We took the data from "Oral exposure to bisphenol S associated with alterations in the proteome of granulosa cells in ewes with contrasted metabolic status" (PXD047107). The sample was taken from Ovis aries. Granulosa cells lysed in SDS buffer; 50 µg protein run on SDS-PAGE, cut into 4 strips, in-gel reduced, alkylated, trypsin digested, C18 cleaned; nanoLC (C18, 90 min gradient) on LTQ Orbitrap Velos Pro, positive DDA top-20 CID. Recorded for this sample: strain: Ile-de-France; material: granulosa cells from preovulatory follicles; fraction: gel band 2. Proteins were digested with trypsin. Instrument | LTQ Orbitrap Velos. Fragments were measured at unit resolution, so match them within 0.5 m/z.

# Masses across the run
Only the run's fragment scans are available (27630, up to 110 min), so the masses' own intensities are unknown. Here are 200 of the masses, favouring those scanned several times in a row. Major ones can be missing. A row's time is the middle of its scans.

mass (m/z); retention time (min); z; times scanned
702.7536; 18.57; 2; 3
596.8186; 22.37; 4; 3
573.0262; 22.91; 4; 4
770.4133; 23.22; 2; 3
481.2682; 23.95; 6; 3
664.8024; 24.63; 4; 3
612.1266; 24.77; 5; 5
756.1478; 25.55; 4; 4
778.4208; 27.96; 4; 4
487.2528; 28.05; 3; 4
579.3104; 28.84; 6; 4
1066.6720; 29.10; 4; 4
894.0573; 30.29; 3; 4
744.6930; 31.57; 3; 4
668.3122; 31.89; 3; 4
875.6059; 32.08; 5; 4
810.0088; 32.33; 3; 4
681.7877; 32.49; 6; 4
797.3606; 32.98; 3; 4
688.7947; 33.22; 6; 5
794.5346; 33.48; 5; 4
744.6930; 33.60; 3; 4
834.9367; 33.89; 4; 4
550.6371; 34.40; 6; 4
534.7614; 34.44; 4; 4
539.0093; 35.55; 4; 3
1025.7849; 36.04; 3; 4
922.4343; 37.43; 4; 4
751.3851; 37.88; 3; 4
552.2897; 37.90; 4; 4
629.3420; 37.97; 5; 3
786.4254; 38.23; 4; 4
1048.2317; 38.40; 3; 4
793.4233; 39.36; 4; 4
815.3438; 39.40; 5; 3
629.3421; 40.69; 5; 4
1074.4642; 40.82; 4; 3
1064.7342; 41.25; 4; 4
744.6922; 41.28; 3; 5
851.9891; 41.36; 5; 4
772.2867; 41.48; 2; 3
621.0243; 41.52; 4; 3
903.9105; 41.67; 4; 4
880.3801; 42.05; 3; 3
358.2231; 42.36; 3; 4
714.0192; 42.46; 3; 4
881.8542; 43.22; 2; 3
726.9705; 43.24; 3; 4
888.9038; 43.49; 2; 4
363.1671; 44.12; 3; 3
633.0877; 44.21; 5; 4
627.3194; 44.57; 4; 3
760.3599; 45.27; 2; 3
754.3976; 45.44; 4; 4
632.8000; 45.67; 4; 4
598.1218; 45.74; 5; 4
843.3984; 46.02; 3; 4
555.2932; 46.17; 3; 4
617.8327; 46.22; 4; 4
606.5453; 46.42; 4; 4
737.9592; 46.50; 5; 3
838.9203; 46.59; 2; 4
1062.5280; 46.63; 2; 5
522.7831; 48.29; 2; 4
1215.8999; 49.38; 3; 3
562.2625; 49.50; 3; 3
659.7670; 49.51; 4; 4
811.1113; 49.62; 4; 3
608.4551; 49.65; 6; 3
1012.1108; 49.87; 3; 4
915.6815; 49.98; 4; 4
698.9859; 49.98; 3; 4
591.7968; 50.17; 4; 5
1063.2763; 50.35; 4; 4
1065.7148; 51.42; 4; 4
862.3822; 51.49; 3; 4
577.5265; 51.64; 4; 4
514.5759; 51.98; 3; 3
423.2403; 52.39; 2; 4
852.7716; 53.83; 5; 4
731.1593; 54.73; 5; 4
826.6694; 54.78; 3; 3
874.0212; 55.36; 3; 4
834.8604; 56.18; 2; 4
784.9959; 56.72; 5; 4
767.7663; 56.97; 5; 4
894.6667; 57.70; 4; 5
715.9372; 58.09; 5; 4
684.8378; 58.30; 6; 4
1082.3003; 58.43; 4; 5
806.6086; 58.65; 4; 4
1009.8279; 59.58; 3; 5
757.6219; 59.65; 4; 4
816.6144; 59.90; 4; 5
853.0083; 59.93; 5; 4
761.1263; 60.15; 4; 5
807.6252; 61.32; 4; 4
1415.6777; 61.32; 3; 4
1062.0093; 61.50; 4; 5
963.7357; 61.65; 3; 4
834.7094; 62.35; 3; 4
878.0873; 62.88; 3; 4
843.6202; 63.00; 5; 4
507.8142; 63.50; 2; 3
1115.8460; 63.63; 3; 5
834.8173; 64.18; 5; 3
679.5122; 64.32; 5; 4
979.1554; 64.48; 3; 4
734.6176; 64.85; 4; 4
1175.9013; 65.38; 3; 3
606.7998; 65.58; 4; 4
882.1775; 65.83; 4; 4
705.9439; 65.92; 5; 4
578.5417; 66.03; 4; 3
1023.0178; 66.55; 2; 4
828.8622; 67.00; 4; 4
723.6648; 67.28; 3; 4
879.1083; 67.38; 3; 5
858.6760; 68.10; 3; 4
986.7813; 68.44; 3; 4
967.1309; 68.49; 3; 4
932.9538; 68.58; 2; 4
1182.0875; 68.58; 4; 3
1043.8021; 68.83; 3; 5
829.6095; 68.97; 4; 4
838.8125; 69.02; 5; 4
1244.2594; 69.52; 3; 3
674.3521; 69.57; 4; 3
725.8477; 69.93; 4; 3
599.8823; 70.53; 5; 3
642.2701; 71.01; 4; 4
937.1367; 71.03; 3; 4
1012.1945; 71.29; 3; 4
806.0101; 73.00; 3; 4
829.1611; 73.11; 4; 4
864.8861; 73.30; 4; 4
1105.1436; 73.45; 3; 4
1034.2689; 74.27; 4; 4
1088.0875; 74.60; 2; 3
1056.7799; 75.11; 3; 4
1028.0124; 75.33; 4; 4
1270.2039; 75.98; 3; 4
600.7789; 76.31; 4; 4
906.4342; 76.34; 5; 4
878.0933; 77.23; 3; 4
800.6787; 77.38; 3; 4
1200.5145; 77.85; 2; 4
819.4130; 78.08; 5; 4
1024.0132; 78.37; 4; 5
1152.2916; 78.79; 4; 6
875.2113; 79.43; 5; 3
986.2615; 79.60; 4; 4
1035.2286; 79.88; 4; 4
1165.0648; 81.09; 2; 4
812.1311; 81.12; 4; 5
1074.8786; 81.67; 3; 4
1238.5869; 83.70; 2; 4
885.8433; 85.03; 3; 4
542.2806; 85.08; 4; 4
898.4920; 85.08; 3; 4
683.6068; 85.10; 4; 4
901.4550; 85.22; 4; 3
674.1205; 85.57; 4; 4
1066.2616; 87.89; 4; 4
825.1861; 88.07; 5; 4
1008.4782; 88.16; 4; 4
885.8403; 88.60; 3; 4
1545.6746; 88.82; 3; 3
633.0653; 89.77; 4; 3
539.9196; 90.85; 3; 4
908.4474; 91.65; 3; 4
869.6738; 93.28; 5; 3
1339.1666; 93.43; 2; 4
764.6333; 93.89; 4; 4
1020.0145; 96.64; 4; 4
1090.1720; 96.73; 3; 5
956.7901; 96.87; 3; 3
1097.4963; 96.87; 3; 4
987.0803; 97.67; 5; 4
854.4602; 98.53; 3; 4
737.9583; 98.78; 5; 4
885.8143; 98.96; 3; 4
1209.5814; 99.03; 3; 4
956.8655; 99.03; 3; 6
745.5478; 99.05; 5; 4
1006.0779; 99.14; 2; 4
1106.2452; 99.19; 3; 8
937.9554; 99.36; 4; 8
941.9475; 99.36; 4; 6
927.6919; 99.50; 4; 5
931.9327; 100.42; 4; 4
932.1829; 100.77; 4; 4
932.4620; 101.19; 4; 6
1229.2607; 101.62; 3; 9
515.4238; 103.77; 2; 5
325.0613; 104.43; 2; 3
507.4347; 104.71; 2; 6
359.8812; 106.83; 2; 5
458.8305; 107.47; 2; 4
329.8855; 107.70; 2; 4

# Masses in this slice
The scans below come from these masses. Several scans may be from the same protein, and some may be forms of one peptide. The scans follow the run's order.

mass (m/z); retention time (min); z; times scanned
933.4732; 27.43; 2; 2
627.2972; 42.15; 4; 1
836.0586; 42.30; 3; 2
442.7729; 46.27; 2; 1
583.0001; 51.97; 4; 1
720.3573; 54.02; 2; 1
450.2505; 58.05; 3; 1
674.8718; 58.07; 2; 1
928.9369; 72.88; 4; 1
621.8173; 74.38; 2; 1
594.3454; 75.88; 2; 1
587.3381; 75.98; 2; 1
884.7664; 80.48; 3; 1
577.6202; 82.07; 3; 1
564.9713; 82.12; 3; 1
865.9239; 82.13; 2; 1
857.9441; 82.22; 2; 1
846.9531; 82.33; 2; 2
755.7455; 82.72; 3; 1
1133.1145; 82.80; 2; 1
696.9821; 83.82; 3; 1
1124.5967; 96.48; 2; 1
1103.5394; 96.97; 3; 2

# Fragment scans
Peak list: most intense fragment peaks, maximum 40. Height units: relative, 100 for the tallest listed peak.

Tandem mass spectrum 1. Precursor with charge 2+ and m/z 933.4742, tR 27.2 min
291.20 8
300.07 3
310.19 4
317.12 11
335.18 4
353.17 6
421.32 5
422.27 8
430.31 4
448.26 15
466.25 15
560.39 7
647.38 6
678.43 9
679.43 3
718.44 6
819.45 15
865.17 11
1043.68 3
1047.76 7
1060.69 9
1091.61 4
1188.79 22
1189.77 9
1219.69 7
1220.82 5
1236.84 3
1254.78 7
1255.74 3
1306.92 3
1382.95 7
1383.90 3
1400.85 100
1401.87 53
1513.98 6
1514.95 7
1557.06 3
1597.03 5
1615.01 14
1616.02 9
Peptide candidates: {"HNTIPDKQITASSYYK": "99%"}
Source protein: Hyaluronan and proteoglycan link protein 3 (JEQ12_007709, A0A835ZXX5)
Fragment matches: 310.19 = y2, 335.18 = b3-H2O, 353.17 = b3, 448.26 = b4-H2O, 466.25 = b4, 560.39 = y4, 647.38 = y5, 678.43 = b6, 679.43 = b6 isotope, 718.44 = y6, 819.45 = y7, 865.17 = y15++, 1043.68 = y9-NH3, 1047.76 = b9, 1060.69 = y9, 1188.79 = y10, 1189.77 = y10 isotope, 1219.69 = b11, 1220.82 = b11 isotope, 1306.92 = b12, 1382.95 = y12-H2O, 1400.85 = y12, 1401.87 = y12 isotope, 1513.98 = y13, 1514.95 = y13 isotope, 1557.06 = b14, 1597.03 = y14-H2O, 1615.01 = y14, 1616.02 = y14 isotope

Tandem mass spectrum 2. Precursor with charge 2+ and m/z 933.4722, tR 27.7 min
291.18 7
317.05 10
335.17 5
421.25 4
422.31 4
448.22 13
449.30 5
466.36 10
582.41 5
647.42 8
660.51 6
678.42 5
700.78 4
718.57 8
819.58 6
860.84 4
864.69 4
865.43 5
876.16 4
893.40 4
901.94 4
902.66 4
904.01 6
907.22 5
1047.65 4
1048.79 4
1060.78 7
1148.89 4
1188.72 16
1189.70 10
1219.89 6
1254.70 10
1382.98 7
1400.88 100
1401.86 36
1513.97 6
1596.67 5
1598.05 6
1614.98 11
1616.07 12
The same precursor as scan 1. Recurring here: scan 1's y5, y6, y7, y9, y10, y12, y13 and y14.
Peptide candidates: {"HNTIPDKQITASSYYK": "99%"}
Source protein: Hyaluronan and proteoglycan link protein 3 (JEQ12_007709, A0A835ZXX5)
Fragment matches: 335.17 = b3-H2O, 448.22 = b4-H2O, 466.36 = b4, 647.42 = y5, 660.51 = b6-H2O, 678.42 = b6, 718.57 = y6, 819.58 = y7, 1047.65 = b9, 1060.78 = y9, 1148.89 = b10, 1188.72 = y10, 1189.70 = y10 isotope, 1219.89 = b11, 1382.98 = y12-H2O, 1400.88 = y12, 1401.86 = y12 isotope, 1513.97 = y13, 1598.05 = y14-NH3, 1614.98 = y14, 1616.07 = y14 isotope

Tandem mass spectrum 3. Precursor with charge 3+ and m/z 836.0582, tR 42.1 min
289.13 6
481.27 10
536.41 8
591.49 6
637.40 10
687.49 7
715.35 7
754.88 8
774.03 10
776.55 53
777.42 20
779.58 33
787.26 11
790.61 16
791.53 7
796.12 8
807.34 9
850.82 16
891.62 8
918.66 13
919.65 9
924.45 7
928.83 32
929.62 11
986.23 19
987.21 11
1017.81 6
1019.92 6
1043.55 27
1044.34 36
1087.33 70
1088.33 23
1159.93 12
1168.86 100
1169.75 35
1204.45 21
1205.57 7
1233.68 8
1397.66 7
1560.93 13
Peptide candidates: {"VAYSDDGVTWTEYKDPETSKSK": "99%"}
Source protein: Hyaluronan and proteoglycan link protein 3 (JEQ12_007709, A0A835ZXX5)
Fragment matches: 536.41 = b5, 776.55 = y7, 777.42 = y7 isotope, 779.58 = y20+++, 807.34 = b8, 850.82 = y14++, 891.62 = y8 or y15-NH3++, 928.83 = y16++, 986.23 = y17++, 1043.55 = y18++, 1087.33 = y19++, 1159.93 = y20-H2O++ or y20-NH3++, 1168.86 = y20++, 1204.45 = y21++

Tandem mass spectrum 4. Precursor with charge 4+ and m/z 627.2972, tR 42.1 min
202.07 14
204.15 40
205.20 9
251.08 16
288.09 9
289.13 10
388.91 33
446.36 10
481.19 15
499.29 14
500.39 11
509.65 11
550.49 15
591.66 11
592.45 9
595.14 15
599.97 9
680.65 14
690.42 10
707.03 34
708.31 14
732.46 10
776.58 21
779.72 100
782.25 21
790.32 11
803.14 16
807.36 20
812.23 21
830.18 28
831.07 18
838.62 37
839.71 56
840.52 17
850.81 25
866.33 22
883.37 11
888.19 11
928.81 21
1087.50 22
The same neutral mass as scan 3, at another charge and at about the same time. Recurring here: that scan's b8, y7, y14++, y16++, y19++ and y20+++.
Peptide candidates: {"VAYSDDGVTWTEYKDPETSKSK": "99%"}
Source protein: Hyaluronan and proteoglycan link protein 3 (JEQ12_007709, A0A835ZXX5)
Fragment matches: 388.91 = y7++, 446.36 = y8++, 550.49 = y5, 690.42 = b7-H2O or y18-H2O+++, 707.03 = y12++, 708.31 = b7, 776.58 = y7, 779.72 = y20+++, 807.36 = b8, 850.81 = y14++, 866.33 = b15++, 928.81 = y16++, 1087.50 = y19++

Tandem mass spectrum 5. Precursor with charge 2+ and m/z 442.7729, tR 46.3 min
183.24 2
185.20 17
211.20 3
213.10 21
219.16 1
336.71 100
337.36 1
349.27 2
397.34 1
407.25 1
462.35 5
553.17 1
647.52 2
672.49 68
Peptide candidates: {"LVPIIC[+71.0371]R": "75%"}
Source protein: Hyaluronan and proteoglycan link protein 3 (JEQ12_007709, A0A835ZXX5), if the peptide is right
Fragment matches: 185.20 = a2, 213.10 = b2, 336.71 = y5++, 349.27 = y2, 462.35 = y3, 672.49 = y5

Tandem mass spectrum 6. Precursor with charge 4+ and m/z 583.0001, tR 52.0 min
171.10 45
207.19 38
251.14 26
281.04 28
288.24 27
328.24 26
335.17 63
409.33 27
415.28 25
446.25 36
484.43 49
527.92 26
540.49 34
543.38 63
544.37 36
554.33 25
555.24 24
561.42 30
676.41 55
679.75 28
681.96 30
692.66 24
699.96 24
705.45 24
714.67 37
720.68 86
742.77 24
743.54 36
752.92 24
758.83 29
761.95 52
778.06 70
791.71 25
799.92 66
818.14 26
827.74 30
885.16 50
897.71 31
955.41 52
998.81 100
Compared with scan 3, this peptide measures about 177.18 Da lighter. Moved by the same mass, divided by the ion's charge: that scan's y17++ to 897.71 (y15++ here), y19++ to 998.81 (y17++ here), y20+++ to 720.68 (y18+++ here).
Peptide candidates: {"VAYSDDGVTWTEYKDPETSK with a calcium ion in place of two protons (+37.947 Da); the site is not settled": "90%"}
Source protein: Hyaluronan and proteoglycan link protein 3 (JEQ12_007709, A0A835ZXX5)
Fragment matches: 171.10 = b2, 281.04 = y5++, 335.17 = y3, 484.43 = y8++, 561.42 = y5, 676.41 = y6, 681.96 = b12++, 692.66 = y11++, 720.68 = y18+++, 742.77 = y12++, 827.74 = b14++, 885.16 = b15++, 897.71 = y15++, 998.81 = y17++

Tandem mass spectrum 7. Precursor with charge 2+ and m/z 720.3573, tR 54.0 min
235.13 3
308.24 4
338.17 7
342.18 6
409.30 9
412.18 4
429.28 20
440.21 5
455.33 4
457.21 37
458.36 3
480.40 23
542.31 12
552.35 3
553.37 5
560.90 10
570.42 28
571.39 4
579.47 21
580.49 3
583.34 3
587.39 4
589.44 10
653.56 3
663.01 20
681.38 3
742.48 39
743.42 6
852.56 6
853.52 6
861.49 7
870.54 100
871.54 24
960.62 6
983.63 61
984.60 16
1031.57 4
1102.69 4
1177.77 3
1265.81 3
Peptide candidates: {"DFGHIQYVAAYR": "99%"}
Source protein: Hyaluronan and proteoglycan link protein 3 (JEQ12_007709, A0A835ZXX5)
Fragment matches: 235.13 = a2, 338.17 = y2, 409.30 = y3, 429.28 = a4, 440.21 = b4-NH3, 457.21 = b4, 458.36 = b4 isotope, 480.40 = y4, 542.31 = a5, 552.35 = b5-H2O, 553.37 = b5-NH3, 560.90 = y9++, 570.42 = b5, 571.39 = b5 isotope, 579.47 = y5, 580.49 = y5 isotope, 589.44 = y10++, 663.01 = y11++, 681.38 = b6-NH3, 742.48 = y6, 743.42 = y6 isotope, 852.56 = y7-H2O, 861.49 = b7, 870.54 = y7, 871.54 = y7 isotope, 960.62 = b8, 983.63 = y8, 984.60 = y8 isotope, 1031.57 = b9, 1177.77 = y10, 1265.81 = b11

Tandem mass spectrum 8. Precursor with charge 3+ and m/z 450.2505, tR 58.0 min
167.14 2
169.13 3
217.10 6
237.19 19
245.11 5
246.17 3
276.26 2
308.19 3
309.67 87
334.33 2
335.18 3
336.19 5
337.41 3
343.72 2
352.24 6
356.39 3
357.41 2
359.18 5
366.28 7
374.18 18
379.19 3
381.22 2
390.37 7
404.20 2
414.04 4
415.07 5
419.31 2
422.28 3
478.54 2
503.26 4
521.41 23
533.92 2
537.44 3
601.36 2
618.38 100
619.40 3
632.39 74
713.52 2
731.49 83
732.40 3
Peptide candidates: {"KNIFEVPFQAR": "99%"}
Source protein: Hyaluronan and proteoglycan link protein 3 (JEQ12_007709, A0A835ZXX5)
Fragment matches: 309.67 = y5++, 366.28 = b6++, 374.18 = y3, 521.41 = y4, 618.38 = y5, 619.40 = y5 isotope, 632.39 = b5, 731.49 = b6, 732.40 = b6 isotope

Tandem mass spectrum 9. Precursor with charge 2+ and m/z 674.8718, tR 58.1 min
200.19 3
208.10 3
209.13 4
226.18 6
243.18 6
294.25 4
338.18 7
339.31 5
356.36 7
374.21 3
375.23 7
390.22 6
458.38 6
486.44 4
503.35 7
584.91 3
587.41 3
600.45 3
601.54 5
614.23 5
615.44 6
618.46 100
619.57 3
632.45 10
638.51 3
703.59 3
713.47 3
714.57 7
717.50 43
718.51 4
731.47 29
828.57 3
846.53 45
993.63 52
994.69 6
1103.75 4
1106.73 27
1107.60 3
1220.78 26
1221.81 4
The same neutral mass as scan 8, in a different charge state and at about the same time. The peaks in common include scan 8's b5, b6, y3 and y5.
Peptide candidates: {"KNIFEVPFQAR": "99%"}
Source protein: Hyaluronan and proteoglycan link protein 3 (JEQ12_007709, A0A835ZXX5)
Fragment matches: 226.18 = b2-NH3, 243.18 = b2, 338.18 = b3-H2O, 356.36 = b3, 374.21 = y3, 486.44 = b4-NH3, 600.45 = y5-H2O, 615.44 = b5-NH3, 618.46 = y5, 619.57 = y5 isotope, 632.45 = b5, 703.59 = a6, 713.47 = b6-H2O, 714.57 = b6-NH3, 717.50 = y6, 718.51 = y6 isotope, 731.47 = b6, 846.53 = y7, 993.63 = y8, 994.69 = y8 isotope, 1103.75 = b9, 1106.73 = y9, 1107.60 = y9 isotope, 1220.78 = y10, 1221.81 = y10 isotope

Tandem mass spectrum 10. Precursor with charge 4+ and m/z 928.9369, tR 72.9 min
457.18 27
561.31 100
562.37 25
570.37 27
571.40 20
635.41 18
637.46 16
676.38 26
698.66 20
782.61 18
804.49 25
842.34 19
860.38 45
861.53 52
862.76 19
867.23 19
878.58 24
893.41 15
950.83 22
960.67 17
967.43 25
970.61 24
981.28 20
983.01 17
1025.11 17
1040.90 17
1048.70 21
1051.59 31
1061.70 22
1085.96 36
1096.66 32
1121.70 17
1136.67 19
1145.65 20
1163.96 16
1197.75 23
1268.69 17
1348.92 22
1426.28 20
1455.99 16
Peptide candidates: {"DFGHIQYVAAYRVAYSDDGVTWTEYKDPETSK with an M+1 precursor": "90%"}
Source protein: Hyaluronan and proteoglycan link protein 3 (JEQ12_007709, A0A835ZXX5)
Fragment matches: 457.18 = b4, 561.31 = y5, 562.37 = y5 isotope, 570.37 = b5, 676.38 = y6, 804.49 = y7, 861.53 = b7, 960.67 = b8, 967.43 = y8, 1051.59 = b27+++, 1085.96 = y28+++, 1096.66 = y9 or y19++, 1197.75 = y10, 1426.28 = y25++

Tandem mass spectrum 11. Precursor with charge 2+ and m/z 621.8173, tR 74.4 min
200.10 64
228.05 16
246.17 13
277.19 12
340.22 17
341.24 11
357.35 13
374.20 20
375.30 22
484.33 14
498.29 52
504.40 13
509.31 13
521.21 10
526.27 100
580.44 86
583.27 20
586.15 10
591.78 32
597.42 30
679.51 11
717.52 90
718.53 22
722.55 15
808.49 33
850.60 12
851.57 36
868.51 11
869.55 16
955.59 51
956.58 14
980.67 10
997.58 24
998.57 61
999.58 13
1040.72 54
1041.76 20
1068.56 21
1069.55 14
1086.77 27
Against scan 9, the neutral mass is about 106.11 Da lighter. Shared peaks include that scan's y3 and y6. Moved by the same mass: scan 9's b5 to 526.27 (b4 here), b9 to 997.58 (b8 here).
Peptide candidates: {"NIFEVPFQAR plus a sodium ion in place of a proton (+21.982 Da), site not determined": "85%"}
Source protein: Hyaluronan and proteoglycan link protein 3 (JEQ12_007709, A0A835ZXX5)
Fragment matches: 200.10 = a2, 246.17 = y2, 357.35 = b3-H2O or y3-NH3, 374.20 = y3, 375.30 = b3, 498.29 = a4, 504.40 = y4-NH3, 509.31 = b4-NH3, 526.27 = b4, 597.42 = a5, 717.52 = y6, 718.53 = y6 isotope, 722.55 = b6, 850.60 = y7-H2O, 851.57 = b7-H2O or y7-NH3, 868.51 = y7, 869.55 = b7, 997.58 = b8, 998.57 = y8-NH3, 999.58 = y8-NH3 isotope, 1068.56 = b9, 1069.55 = b9 isotope

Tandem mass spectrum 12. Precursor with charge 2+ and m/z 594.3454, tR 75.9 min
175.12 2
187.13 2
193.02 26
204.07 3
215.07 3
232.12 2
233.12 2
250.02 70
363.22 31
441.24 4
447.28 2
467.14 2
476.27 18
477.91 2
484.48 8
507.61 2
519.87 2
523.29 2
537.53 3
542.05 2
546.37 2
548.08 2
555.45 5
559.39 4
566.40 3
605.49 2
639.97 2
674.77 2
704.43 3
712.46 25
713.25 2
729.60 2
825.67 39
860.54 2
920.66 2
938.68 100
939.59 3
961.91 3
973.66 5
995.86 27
Peptide candidates: {"ITLRVELLGC[+71.0371]": "90%"}
Source protein: Hyaluronan and proteoglycan link protein 3 (JEQ12_007709, A0A835ZXX5)
Fragment matches: 175.12 = y1-H2O, 193.02 = y1, 215.07 = b2, 232.12 = y2-H2O, 233.12 = y2-NH3, 250.02 = y2, 363.22 = y3, 476.27 = y4, 484.48 = b4, 555.45 = a5, 566.40 = b5-NH3, 704.43 = y6, 712.46 = b6, 825.67 = b7, 860.54 = y7, 920.66 = b8-H2O, 938.68 = b8, 939.59 = b8 isotope, 973.66 = y8, 995.86 = b9

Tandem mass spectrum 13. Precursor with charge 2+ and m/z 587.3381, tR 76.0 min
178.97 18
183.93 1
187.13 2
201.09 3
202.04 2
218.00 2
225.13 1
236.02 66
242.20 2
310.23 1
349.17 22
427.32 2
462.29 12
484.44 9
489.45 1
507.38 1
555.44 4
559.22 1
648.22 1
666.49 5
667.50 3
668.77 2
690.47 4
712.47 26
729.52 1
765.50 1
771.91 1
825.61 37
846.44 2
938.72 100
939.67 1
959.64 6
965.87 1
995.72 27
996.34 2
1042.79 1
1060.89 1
Against scan 12, this peptide measures about 14.01 Da lighter. Recurring here: that scan's b4, b6, b7, b8 and b9. Moved by the same mass: scan 12's y1 to 178.97, y2 to 236.02, y3 to 349.17, y4 to 462.29, y6 to 690.47.
Peptide candidates: {"ITLRVELLGC[+57.0215]": "99%"}
Source protein: Hyaluronan and proteoglycan link protein 3 (JEQ12_007709, A0A835ZXX5)
Fragment matches: 178.97 = y1, 218.00 = y2-H2O, 236.02 = y2, 349.17 = y3, 462.29 = y4, 484.44 = b4, 555.44 = a5, 690.47 = y6, 712.47 = b6, 825.61 = b7, 846.44 = y7, 938.72 = b8, 939.67 = b8 isotope, 959.64 = y8, 995.72 = b9

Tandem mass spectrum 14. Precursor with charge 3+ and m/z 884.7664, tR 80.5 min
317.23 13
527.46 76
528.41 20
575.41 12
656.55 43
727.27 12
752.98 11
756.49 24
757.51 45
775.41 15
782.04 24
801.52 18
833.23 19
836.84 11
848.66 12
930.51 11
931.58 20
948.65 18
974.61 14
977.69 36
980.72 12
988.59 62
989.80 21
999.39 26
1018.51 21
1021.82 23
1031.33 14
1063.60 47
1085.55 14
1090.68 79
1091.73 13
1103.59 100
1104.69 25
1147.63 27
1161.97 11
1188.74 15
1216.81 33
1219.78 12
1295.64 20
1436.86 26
Peptide candidates: {"GC[+57.0215]TLRFELLGC[+57.0215]ELDGC[+71.0371]TEPLGLK": "90%"}
Source protein: Hyaluronan and proteoglycan link protein 3 (JEQ12_007709, A0A835ZXX5)
Fragment matches: 317.23 = y3, 527.46 = y5, 528.41 = y5 isotope, 656.55 = y6, 757.51 = y7, 775.41 = b13++, 782.04 = y14++, 833.23 = b14++, 931.58 = y8, 948.65 = b16++, 977.69 = b8, 988.59 = y9, 999.39 = b17++, 1063.60 = b18++, 1085.55 = y10-H2O, 1090.68 = b9, 1091.73 = b9 isotope, 1103.59 = y10, 1104.69 = y10 isotope, 1147.63 = b10, 1216.81 = y11, 1436.86 = b12

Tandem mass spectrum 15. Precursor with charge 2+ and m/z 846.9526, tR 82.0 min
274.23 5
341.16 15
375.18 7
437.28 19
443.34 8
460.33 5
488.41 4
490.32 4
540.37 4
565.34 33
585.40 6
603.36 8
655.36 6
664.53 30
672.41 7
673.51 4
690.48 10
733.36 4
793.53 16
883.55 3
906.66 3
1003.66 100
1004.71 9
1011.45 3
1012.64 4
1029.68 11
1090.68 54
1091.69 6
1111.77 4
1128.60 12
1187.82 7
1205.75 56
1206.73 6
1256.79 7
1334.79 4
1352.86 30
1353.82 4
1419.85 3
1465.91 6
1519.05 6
Peptide candidates: {"INLFDSPLEVQYVR": "99%"}
Source protein: Hyaluronan and proteoglycan link protein 3 (JEQ12_007709, A0A835ZXX5)
Fragment matches: 274.23 = y2, 341.16 = b3, 437.28 = y3, 460.33 = a4, 488.41 = b4, 565.34 = y4, 585.40 = b5-H2O, 603.36 = b5, 664.53 = y5, 672.41 = b6-H2O, 690.48 = b6, 793.53 = y6, 883.55 = b8-NH3, 906.66 = y7, 1003.66 = y8, 1004.71 = y8 isotope, 1012.64 = b9-NH3, 1029.68 = b9, 1090.68 = y9, 1091.69 = y9 isotope, 1111.77 = b10-NH3, 1128.60 = b10, 1187.82 = y10-H2O, 1205.75 = y10, 1206.73 = y10 isotope, 1256.79 = b11, 1334.79 = y11-H2O, 1352.86 = y11, 1353.82 = y11 isotope, 1419.85 = b12, 1465.91 = y12, 1519.05 = b13

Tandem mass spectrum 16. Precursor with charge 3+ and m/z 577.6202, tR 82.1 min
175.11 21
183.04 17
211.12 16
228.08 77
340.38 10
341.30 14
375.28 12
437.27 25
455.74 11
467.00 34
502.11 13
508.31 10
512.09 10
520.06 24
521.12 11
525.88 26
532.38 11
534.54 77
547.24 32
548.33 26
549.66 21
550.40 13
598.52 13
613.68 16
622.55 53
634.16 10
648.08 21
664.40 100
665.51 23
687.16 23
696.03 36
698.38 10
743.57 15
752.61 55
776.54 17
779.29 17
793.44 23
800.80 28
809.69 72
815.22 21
Compared with scan 15, the neutral mass is about 37.95 Da heavier. The peaks in common include scan 15's b3, y3, y5 and y6.
Peptide candidates: {"INLFDSPLEVQYVR with a calcium ion in place of two protons (+37.947 Da) (unlocalised)": "90%"}
Source protein: Hyaluronan and proteoglycan link protein 3 (JEQ12_007709, A0A835ZXX5)
Fragment matches: 175.11 = y1, 211.12 = b2-NH3, 228.08 = b2, 341.30 = b3, 437.27 = y3, 534.54 = b9++, 547.24 = y4-H2O, 622.55 = y10++, 648.08 = b11++, 664.40 = y5, 665.51 = y5 isotope, 696.03 = y11++, 752.61 = y12++, 793.44 = y6, 809.69 = y13++

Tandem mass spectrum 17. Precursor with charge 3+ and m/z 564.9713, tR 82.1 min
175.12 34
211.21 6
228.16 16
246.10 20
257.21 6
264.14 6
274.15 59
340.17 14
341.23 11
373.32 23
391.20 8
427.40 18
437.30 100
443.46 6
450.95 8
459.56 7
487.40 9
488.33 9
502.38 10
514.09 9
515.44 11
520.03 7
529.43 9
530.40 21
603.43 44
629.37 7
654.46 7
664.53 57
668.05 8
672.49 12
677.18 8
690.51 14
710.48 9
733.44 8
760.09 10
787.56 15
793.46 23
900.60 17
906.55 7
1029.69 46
Same neutral mass as scan 15, at another charge and at about the same time. The peaks in common include scan 15's b4, b6, b9, y2, y3, y5, y6 and y7.
Peptide candidates: {"INLFDSPLEVQYVR": "99%"}
Source protein: Hyaluronan and proteoglycan link protein 3 (JEQ12_007709, A0A835ZXX5)
Fragment matches: 175.12 = y1, 211.21 = b2-NH3, 228.16 = b2, 257.21 = y2-NH3, 274.15 = y2, 437.30 = y3, 450.95 = b8++, 488.33 = b4, 502.38 = y8++, 515.44 = b9++, 603.43 = b5 or y10++, 664.53 = y5, 668.05 = y11-H2O++, 672.49 = b6-H2O, 677.18 = y11++, 690.51 = b6, 710.48 = b12++, 733.44 = y12++, 760.09 = b13++, 787.56 = b7, 793.46 = y6, 900.60 = b8, 906.55 = y7, 1029.69 = b9

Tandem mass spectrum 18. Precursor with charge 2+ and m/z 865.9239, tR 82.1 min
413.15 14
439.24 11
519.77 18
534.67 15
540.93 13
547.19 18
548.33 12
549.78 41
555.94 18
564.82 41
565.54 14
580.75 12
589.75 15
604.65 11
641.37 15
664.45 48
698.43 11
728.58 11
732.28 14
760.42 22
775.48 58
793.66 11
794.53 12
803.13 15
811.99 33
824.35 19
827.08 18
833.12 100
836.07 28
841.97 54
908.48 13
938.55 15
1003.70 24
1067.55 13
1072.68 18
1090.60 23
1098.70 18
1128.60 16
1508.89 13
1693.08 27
Peptide candidates: {"INLFDSPLEVQYVR, carrying a calcium ion in place of two protons (+37.947 Da) at an undetermined site": "40%"}
Source protein: Hyaluronan and proteoglycan link protein 3 (JEQ12_007709, A0A835ZXX5), if the peptide is right
Fragment matches: 565.54 = y4, 641.37 = b5, 664.45 = y5, 728.58 = b6, 775.48 = y6-H2O, 793.66 = y6, 938.55 = b8, 1003.70 = y8, 1067.55 = b9, 1072.68 = y9-H2O, 1090.60 = y9

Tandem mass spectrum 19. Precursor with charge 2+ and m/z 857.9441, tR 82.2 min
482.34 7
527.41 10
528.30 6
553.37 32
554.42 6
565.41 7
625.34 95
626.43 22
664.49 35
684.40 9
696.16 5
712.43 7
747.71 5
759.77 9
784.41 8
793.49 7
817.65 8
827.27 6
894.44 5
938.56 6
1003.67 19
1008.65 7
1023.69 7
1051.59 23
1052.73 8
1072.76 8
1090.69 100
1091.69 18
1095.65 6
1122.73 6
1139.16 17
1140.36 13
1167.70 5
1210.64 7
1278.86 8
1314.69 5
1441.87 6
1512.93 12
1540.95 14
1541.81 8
Against scan 17, the neutral mass is about 21.98 Da heavier. The peaks in common include that scan's y5 and y6. Moved by the same mass: scan 17's b6 to 712.43, b9 to 1051.59.
Peptide candidates: {"INLFDSPLEVQYVR + a sodium ion in place of a proton (+21.982 Da) (site open)": "90%"}
Source protein: Hyaluronan and proteoglycan link protein 3 (JEQ12_007709, A0A835ZXX5)
Fragment matches: 565.41 = y4, 625.34 = b5, 626.43 = b5 isotope, 664.49 = y5, 684.40 = a6, 712.43 = b6, 793.49 = y6, 1003.67 = y8, 1023.69 = a9, 1051.59 = b9, 1052.73 = b9 isotope, 1072.76 = y9-H2O, 1090.69 = y9, 1091.69 = y9 isotope, 1122.73 = a10, 1210.64 = y10-NH3, 1278.86 = b11, 1441.87 = b12, 1512.93 = a13, 1540.95 = b13, 1541.81 = b13 isotope

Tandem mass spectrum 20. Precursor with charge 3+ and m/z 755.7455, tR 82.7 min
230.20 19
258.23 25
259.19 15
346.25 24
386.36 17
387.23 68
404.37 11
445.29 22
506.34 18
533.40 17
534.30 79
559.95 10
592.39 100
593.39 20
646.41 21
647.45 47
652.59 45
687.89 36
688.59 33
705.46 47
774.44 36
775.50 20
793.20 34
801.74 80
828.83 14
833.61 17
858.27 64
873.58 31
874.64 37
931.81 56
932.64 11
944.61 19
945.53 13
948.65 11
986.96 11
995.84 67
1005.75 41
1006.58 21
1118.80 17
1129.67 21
Peptide candidates: {"QFQFIQVAGQLGDKIFVGNR": "99%"}
Source protein: Hyaluronan and proteoglycan link protein 3 (JEQ12_007709, A0A835ZXX5)
Fragment matches: 258.23 = b2-H2O, 346.25 = y3, 387.23 = b3-NH3, 404.37 = b3, 445.29 = y4, 533.40 = b4-H2O, 534.30 = b4-NH3, 559.95 = y10++, 592.39 = y5, 593.39 = y5 isotope, 646.41 = b5-H2O, 652.59 = y12++, 687.89 = y13++, 705.46 = y6, 774.44 = b6-H2O, 775.50 = b6-H2O isotope, 801.74 = y15++, 833.61 = y7, 858.27 = y16++, 931.81 = y17++, 944.61 = b8-H2O, 948.65 = y8, 995.84 = y18++, 1005.75 = y9, 1006.58 = y9 isotope, 1118.80 = y10, 1129.67 = b10-H2O

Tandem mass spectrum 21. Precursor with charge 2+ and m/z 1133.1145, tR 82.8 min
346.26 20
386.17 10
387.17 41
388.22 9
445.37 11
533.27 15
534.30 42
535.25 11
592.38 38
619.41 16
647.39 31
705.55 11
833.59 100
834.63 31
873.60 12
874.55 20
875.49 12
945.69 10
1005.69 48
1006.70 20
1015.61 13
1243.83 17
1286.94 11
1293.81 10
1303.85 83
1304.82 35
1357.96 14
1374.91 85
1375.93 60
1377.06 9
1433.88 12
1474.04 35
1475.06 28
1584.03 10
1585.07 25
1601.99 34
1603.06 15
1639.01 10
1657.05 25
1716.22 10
The same neutral mass as scan 20, at another charge and at about the same time. Recurring here: that scan's y3, y4, y5, y6, y7 and y9.
Peptide candidates: {"QFQFIQVAGQLGDKIFVGNR": "99%"}
Source protein: Hyaluronan and proteoglycan link protein 3 (JEQ12_007709, A0A835ZXX5)
Fragment matches: 346.26 = y3, 386.17 = b3-H2O, 445.37 = y4, 533.27 = b4-H2O, 534.30 = b4-NH3, 535.25 = b4-NH3 isotope, 592.38 = y5, 647.39 = b5-NH3, 705.55 = y6, 833.59 = y7, 834.63 = y7 isotope, 873.60 = b7-H2O, 874.55 = b7-NH3, 875.49 = b7-NH3 isotope, 945.69 = b8-NH3, 1005.69 = y9, 1006.70 = y9 isotope, 1243.83 = b11-NH3, 1303.85 = y12, 1304.82 = y12 isotope, 1374.91 = y13, 1375.93 = y13 isotope, 1474.04 = y14, 1475.06 = y14 isotope, 1584.03 = y15-H2O, 1601.99 = y15, 1603.06 = y15 isotope, 1657.05 = b15-NH3

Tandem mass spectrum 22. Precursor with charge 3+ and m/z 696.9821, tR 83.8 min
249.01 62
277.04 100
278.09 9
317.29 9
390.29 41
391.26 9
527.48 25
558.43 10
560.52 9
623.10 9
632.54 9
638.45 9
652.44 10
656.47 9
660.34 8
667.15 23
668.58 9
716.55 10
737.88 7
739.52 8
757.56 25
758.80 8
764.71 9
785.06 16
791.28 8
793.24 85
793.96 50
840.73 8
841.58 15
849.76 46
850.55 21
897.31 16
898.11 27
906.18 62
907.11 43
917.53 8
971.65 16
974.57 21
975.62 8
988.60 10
Against scan 14, the neutral mass is about 563.35 Da lighter. The peaks in common include that scan's y3, y5, y6 and y7. Shifted by that mass, divided by the ion's charge: scan 14's b16++ to 667.15 (b11++ here).
Peptide candidates: {"FELLGC[+57.0215]ELDGC[+57.0215]TEPLGLK with a calcium ion in place of two protons (+37.947 Da) (unlocalised)": "90%"}
Source protein: Hyaluronan and proteoglycan link protein 3 (JEQ12_007709, A0A835ZXX5)
Fragment matches: 317.29 = y3, 390.29 = b3, 391.26 = b3 isotope, 527.48 = y5, 558.43 = b9++, 560.52 = b5, 638.45 = y6-H2O, 656.47 = y6, 667.15 = b11++, 739.52 = y7-H2O, 757.56 = y7, 785.06 = y14-H2O++, 793.96 = y14++, 841.58 = y15-H2O++, 898.11 = y16-H2O++, 917.53 = y8, 971.65 = y17++, 974.57 = y9, 975.62 = y9 isotope

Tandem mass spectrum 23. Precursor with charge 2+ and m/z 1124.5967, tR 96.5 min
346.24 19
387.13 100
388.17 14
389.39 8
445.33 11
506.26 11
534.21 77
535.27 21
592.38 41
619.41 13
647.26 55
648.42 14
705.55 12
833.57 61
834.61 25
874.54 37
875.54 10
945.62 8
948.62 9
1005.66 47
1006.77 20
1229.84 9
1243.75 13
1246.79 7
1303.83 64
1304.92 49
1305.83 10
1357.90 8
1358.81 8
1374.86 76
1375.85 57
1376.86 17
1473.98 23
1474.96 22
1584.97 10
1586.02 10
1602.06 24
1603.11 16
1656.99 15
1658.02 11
Compared with scan 21, this peptide measures about 17.04 Da lighter. Shared peaks include that scan's y5, y6, y7, y9, y12, y13, y14 and y15.
Peptide candidates: {"[-17.0265]-QFQFIQVAGQLGDKIFVGNR": "99%"}
Source protein: Hyaluronan and proteoglycan link protein 3 (JEQ12_007709, A0A835ZXX5)
Fragment matches: 346.24 = y3, 387.13 = b3, 388.17 = b3 isotope, 445.33 = y4, 506.26 = a4, 534.21 = b4, 535.27 = b4 isotope, 592.38 = y5, 619.41 = a5, 647.26 = b5, 648.42 = b5 isotope, 705.55 = y6, 833.57 = y7, 834.61 = y7 isotope, 874.54 = b7, 875.54 = b7 isotope, 945.62 = b8, 948.62 = y8, 1005.66 = y9, 1006.77 = y9 isotope, 1229.84 = y11-NH3, 1243.75 = b11, 1246.79 = y11, 1303.83 = y12, 1304.92 = y12 isotope, 1357.90 = y13-NH3, 1374.86 = y13, 1375.85 = y13 isotope, 1473.98 = y14, 1474.96 = y14 isotope, 1584.97 = y15-NH3, 1586.02 = y15-NH3 isotope, 1602.06 = y15, 1603.11 = y15 isotope, 1656.99 = b15, 1658.02 = b15 isotope

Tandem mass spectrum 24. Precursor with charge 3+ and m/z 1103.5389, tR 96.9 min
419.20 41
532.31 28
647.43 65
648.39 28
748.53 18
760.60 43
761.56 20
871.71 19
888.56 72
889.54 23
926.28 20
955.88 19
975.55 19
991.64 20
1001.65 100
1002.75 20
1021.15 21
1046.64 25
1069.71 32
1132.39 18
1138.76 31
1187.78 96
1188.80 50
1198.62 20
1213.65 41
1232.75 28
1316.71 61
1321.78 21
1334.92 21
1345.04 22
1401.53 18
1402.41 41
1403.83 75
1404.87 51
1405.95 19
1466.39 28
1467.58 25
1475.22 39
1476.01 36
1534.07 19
Peptide candidates: {"LDNWGKFNAWTAQTNSASEWLQIDLGSQK": "99%"}
Source protein: Hyaluronan and proteoglycan link protein 3 (JEQ12_007709, A0A835ZXX5)
Fragment matches: 419.20 = y4, 532.31 = y5, 647.43 = y6, 648.39 = y6 isotope, 760.60 = y7, 761.56 = y7 isotope, 888.56 = y8, 889.54 = y8 isotope, 975.55 = b8, 1001.65 = y9, 1002.75 = y9 isotope, 1046.64 = b9, 1132.39 = y20++, 1187.78 = y10, 1188.80 = y10 isotope, 1232.75 = b10, 1316.71 = y11, 1403.83 = y12

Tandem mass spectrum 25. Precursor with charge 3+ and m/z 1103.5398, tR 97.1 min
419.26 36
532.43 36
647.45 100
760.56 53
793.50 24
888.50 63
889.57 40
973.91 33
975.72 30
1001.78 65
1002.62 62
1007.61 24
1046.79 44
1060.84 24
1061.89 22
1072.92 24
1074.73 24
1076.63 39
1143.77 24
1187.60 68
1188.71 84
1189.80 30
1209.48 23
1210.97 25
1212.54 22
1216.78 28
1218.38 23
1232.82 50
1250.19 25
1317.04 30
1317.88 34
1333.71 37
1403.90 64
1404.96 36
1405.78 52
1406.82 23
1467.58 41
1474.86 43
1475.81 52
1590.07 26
The same precursor as scan 24 and at about the same time. Recurring here: that scan's y5, y6, y7, y8, y9, y10, y11 and y12.
Peptide candidates: {"LDNWGKFNAWTAQTNSASEWLQIDLGSQK": "99%"}
Source protein: Hyaluronan and proteoglycan link protein 3 (JEQ12_007709, A0A835ZXX5)
Fragment matches: 419.26 = y4, 532.43 = y5, 647.45 = y6, 760.56 = y7, 888.50 = y8, 889.57 = y8 isotope, 975.72 = b8, 1001.78 = y9, 1046.79 = b9, 1187.60 = y10, 1210.97 = b21++, 1232.82 = b10, 1317.04 = y11, 1333.71 = b11, 1403.90 = y12, 1404.96 = y12 isotope, 1474.86 = y13

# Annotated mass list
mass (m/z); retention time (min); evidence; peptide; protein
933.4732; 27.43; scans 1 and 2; HNTIPDKQITASSYYK; Hyaluronan and proteoglycan link protein 3 (A0A835ZXX5)
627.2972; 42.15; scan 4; VAYSDDGVTWTEYKDPETSKSK; Hyaluronan and proteoglycan link protein 3 (A0A835ZXX5)
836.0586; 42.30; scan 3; VAYSDDGVTWTEYKDPETSKSK; Hyaluronan and proteoglycan link protein 3 (A0A835ZXX5)
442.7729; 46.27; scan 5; LVPIIC[+71.0371]R (uncertain); Hyaluronan and proteoglycan link protein 3 (A0A835ZXX5), if the peptide is right
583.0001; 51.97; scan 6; VAYSDDGVTWTEYKDPETSK with a calcium ion in place of two protons (+37.947 Da); the site is not settled; Hyaluronan and proteoglycan link protein 3 (A0A835ZXX5)
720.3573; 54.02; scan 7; DFGHIQYVAAYR; Hyaluronan and proteoglycan link protein 3 (A0A835ZXX5)
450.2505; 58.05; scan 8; KNIFEVPFQAR; Hyaluronan and proteoglycan link protein 3 (A0A835ZXX5)
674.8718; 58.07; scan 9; KNIFEVPFQAR; Hyaluronan and proteoglycan link protein 3 (A0A835ZXX5)
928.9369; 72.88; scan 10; DFGHIQYVAAYRVAYSDDGVTWTEYKDPETSK with an M+1 precursor; Hyaluronan and proteoglycan link protein 3 (A0A835ZXX5)
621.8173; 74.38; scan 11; NIFEVPFQAR plus a sodium ion in place of a proton (+21.982 Da), site not determined; Hyaluronan and proteoglycan link protein 3 (A0A835ZXX5)
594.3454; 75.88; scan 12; ITLRVELLGC[+71.0371]; Hyaluronan and proteoglycan link protein 3 (A0A835ZXX5)
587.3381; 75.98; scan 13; ITLRVELLGC[+57.0215]; Hyaluronan and proteoglycan link protein 3 (A0A835ZXX5)
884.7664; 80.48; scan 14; GC[+57.0215]TLRFELLGC[+57.0215]ELDGC[+71.0371]TEPLGLK; Hyaluronan and proteoglycan link protein 3 (A0A835ZXX5)
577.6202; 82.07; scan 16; INLFDSPLEVQYVR and a calcium ion in place of two protons (+37.947 Da), position not fixed by the fragments; Hyaluronan and proteoglycan link protein 3 (A0A835ZXX5)
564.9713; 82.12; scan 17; INLFDSPLEVQYVR; Hyaluronan and proteoglycan link protein 3 (A0A835ZXX5)
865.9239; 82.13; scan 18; INLFDSPLEVQYVR plus a calcium ion in place of two protons (+37.947 Da), site not determined (only a guess); Hyaluronan and proteoglycan link protein 3 (A0A835ZXX5), if the peptide is right
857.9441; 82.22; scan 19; INLFDSPLEVQYVR and a sodium ion in place of a proton (+21.982 Da), position not fixed by the fragments; Hyaluronan and proteoglycan link protein 3 (A0A835ZXX5)
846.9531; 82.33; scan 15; INLFDSPLEVQYVR; Hyaluronan and proteoglycan link protein 3 (A0A835ZXX5)
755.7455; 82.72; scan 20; QFQFIQVAGQLGDKIFVGNR; Hyaluronan and proteoglycan link protein 3 (A0A835ZXX5)
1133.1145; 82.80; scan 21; QFQFIQVAGQLGDKIFVGNR; Hyaluronan and proteoglycan link protein 3 (A0A835ZXX5)
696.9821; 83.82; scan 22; FELLGC[+57.0215]ELDGC[+57.0215]TEPLGLK with a calcium ion in place of two protons (+37.947 Da) (unlocalised); Hyaluronan and proteoglycan link protein 3 (A0A835ZXX5)
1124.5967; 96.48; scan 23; [-17.0265]-QFQFIQVAGQLGDKIFVGNR; Hyaluronan and proteoglycan link protein 3 (A0A835ZXX5)
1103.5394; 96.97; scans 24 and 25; LDNWGKFNAWTAQTNSASEWLQIDLGSQK; Hyaluronan and proteoglycan link protein 3 (A0A835ZXX5)

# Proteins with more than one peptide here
- Scans 1, 2, 3, 4, 6, 7, 8, 9, 10, 11, 12, 13, 14, 15, 16, 17, 19, 20, 21, 22, 23, 24 and 25: 13 peptides of Hyaluronan and proteoglycan link protein 3 (JEQ12_007709, A0A835ZXX5). These scans cover residues 210-229, 236-249, 258-296, 312-340, 352-385, 398-408 and 421-430 of its 805 residues. Scans 5 and 18 may belong here too.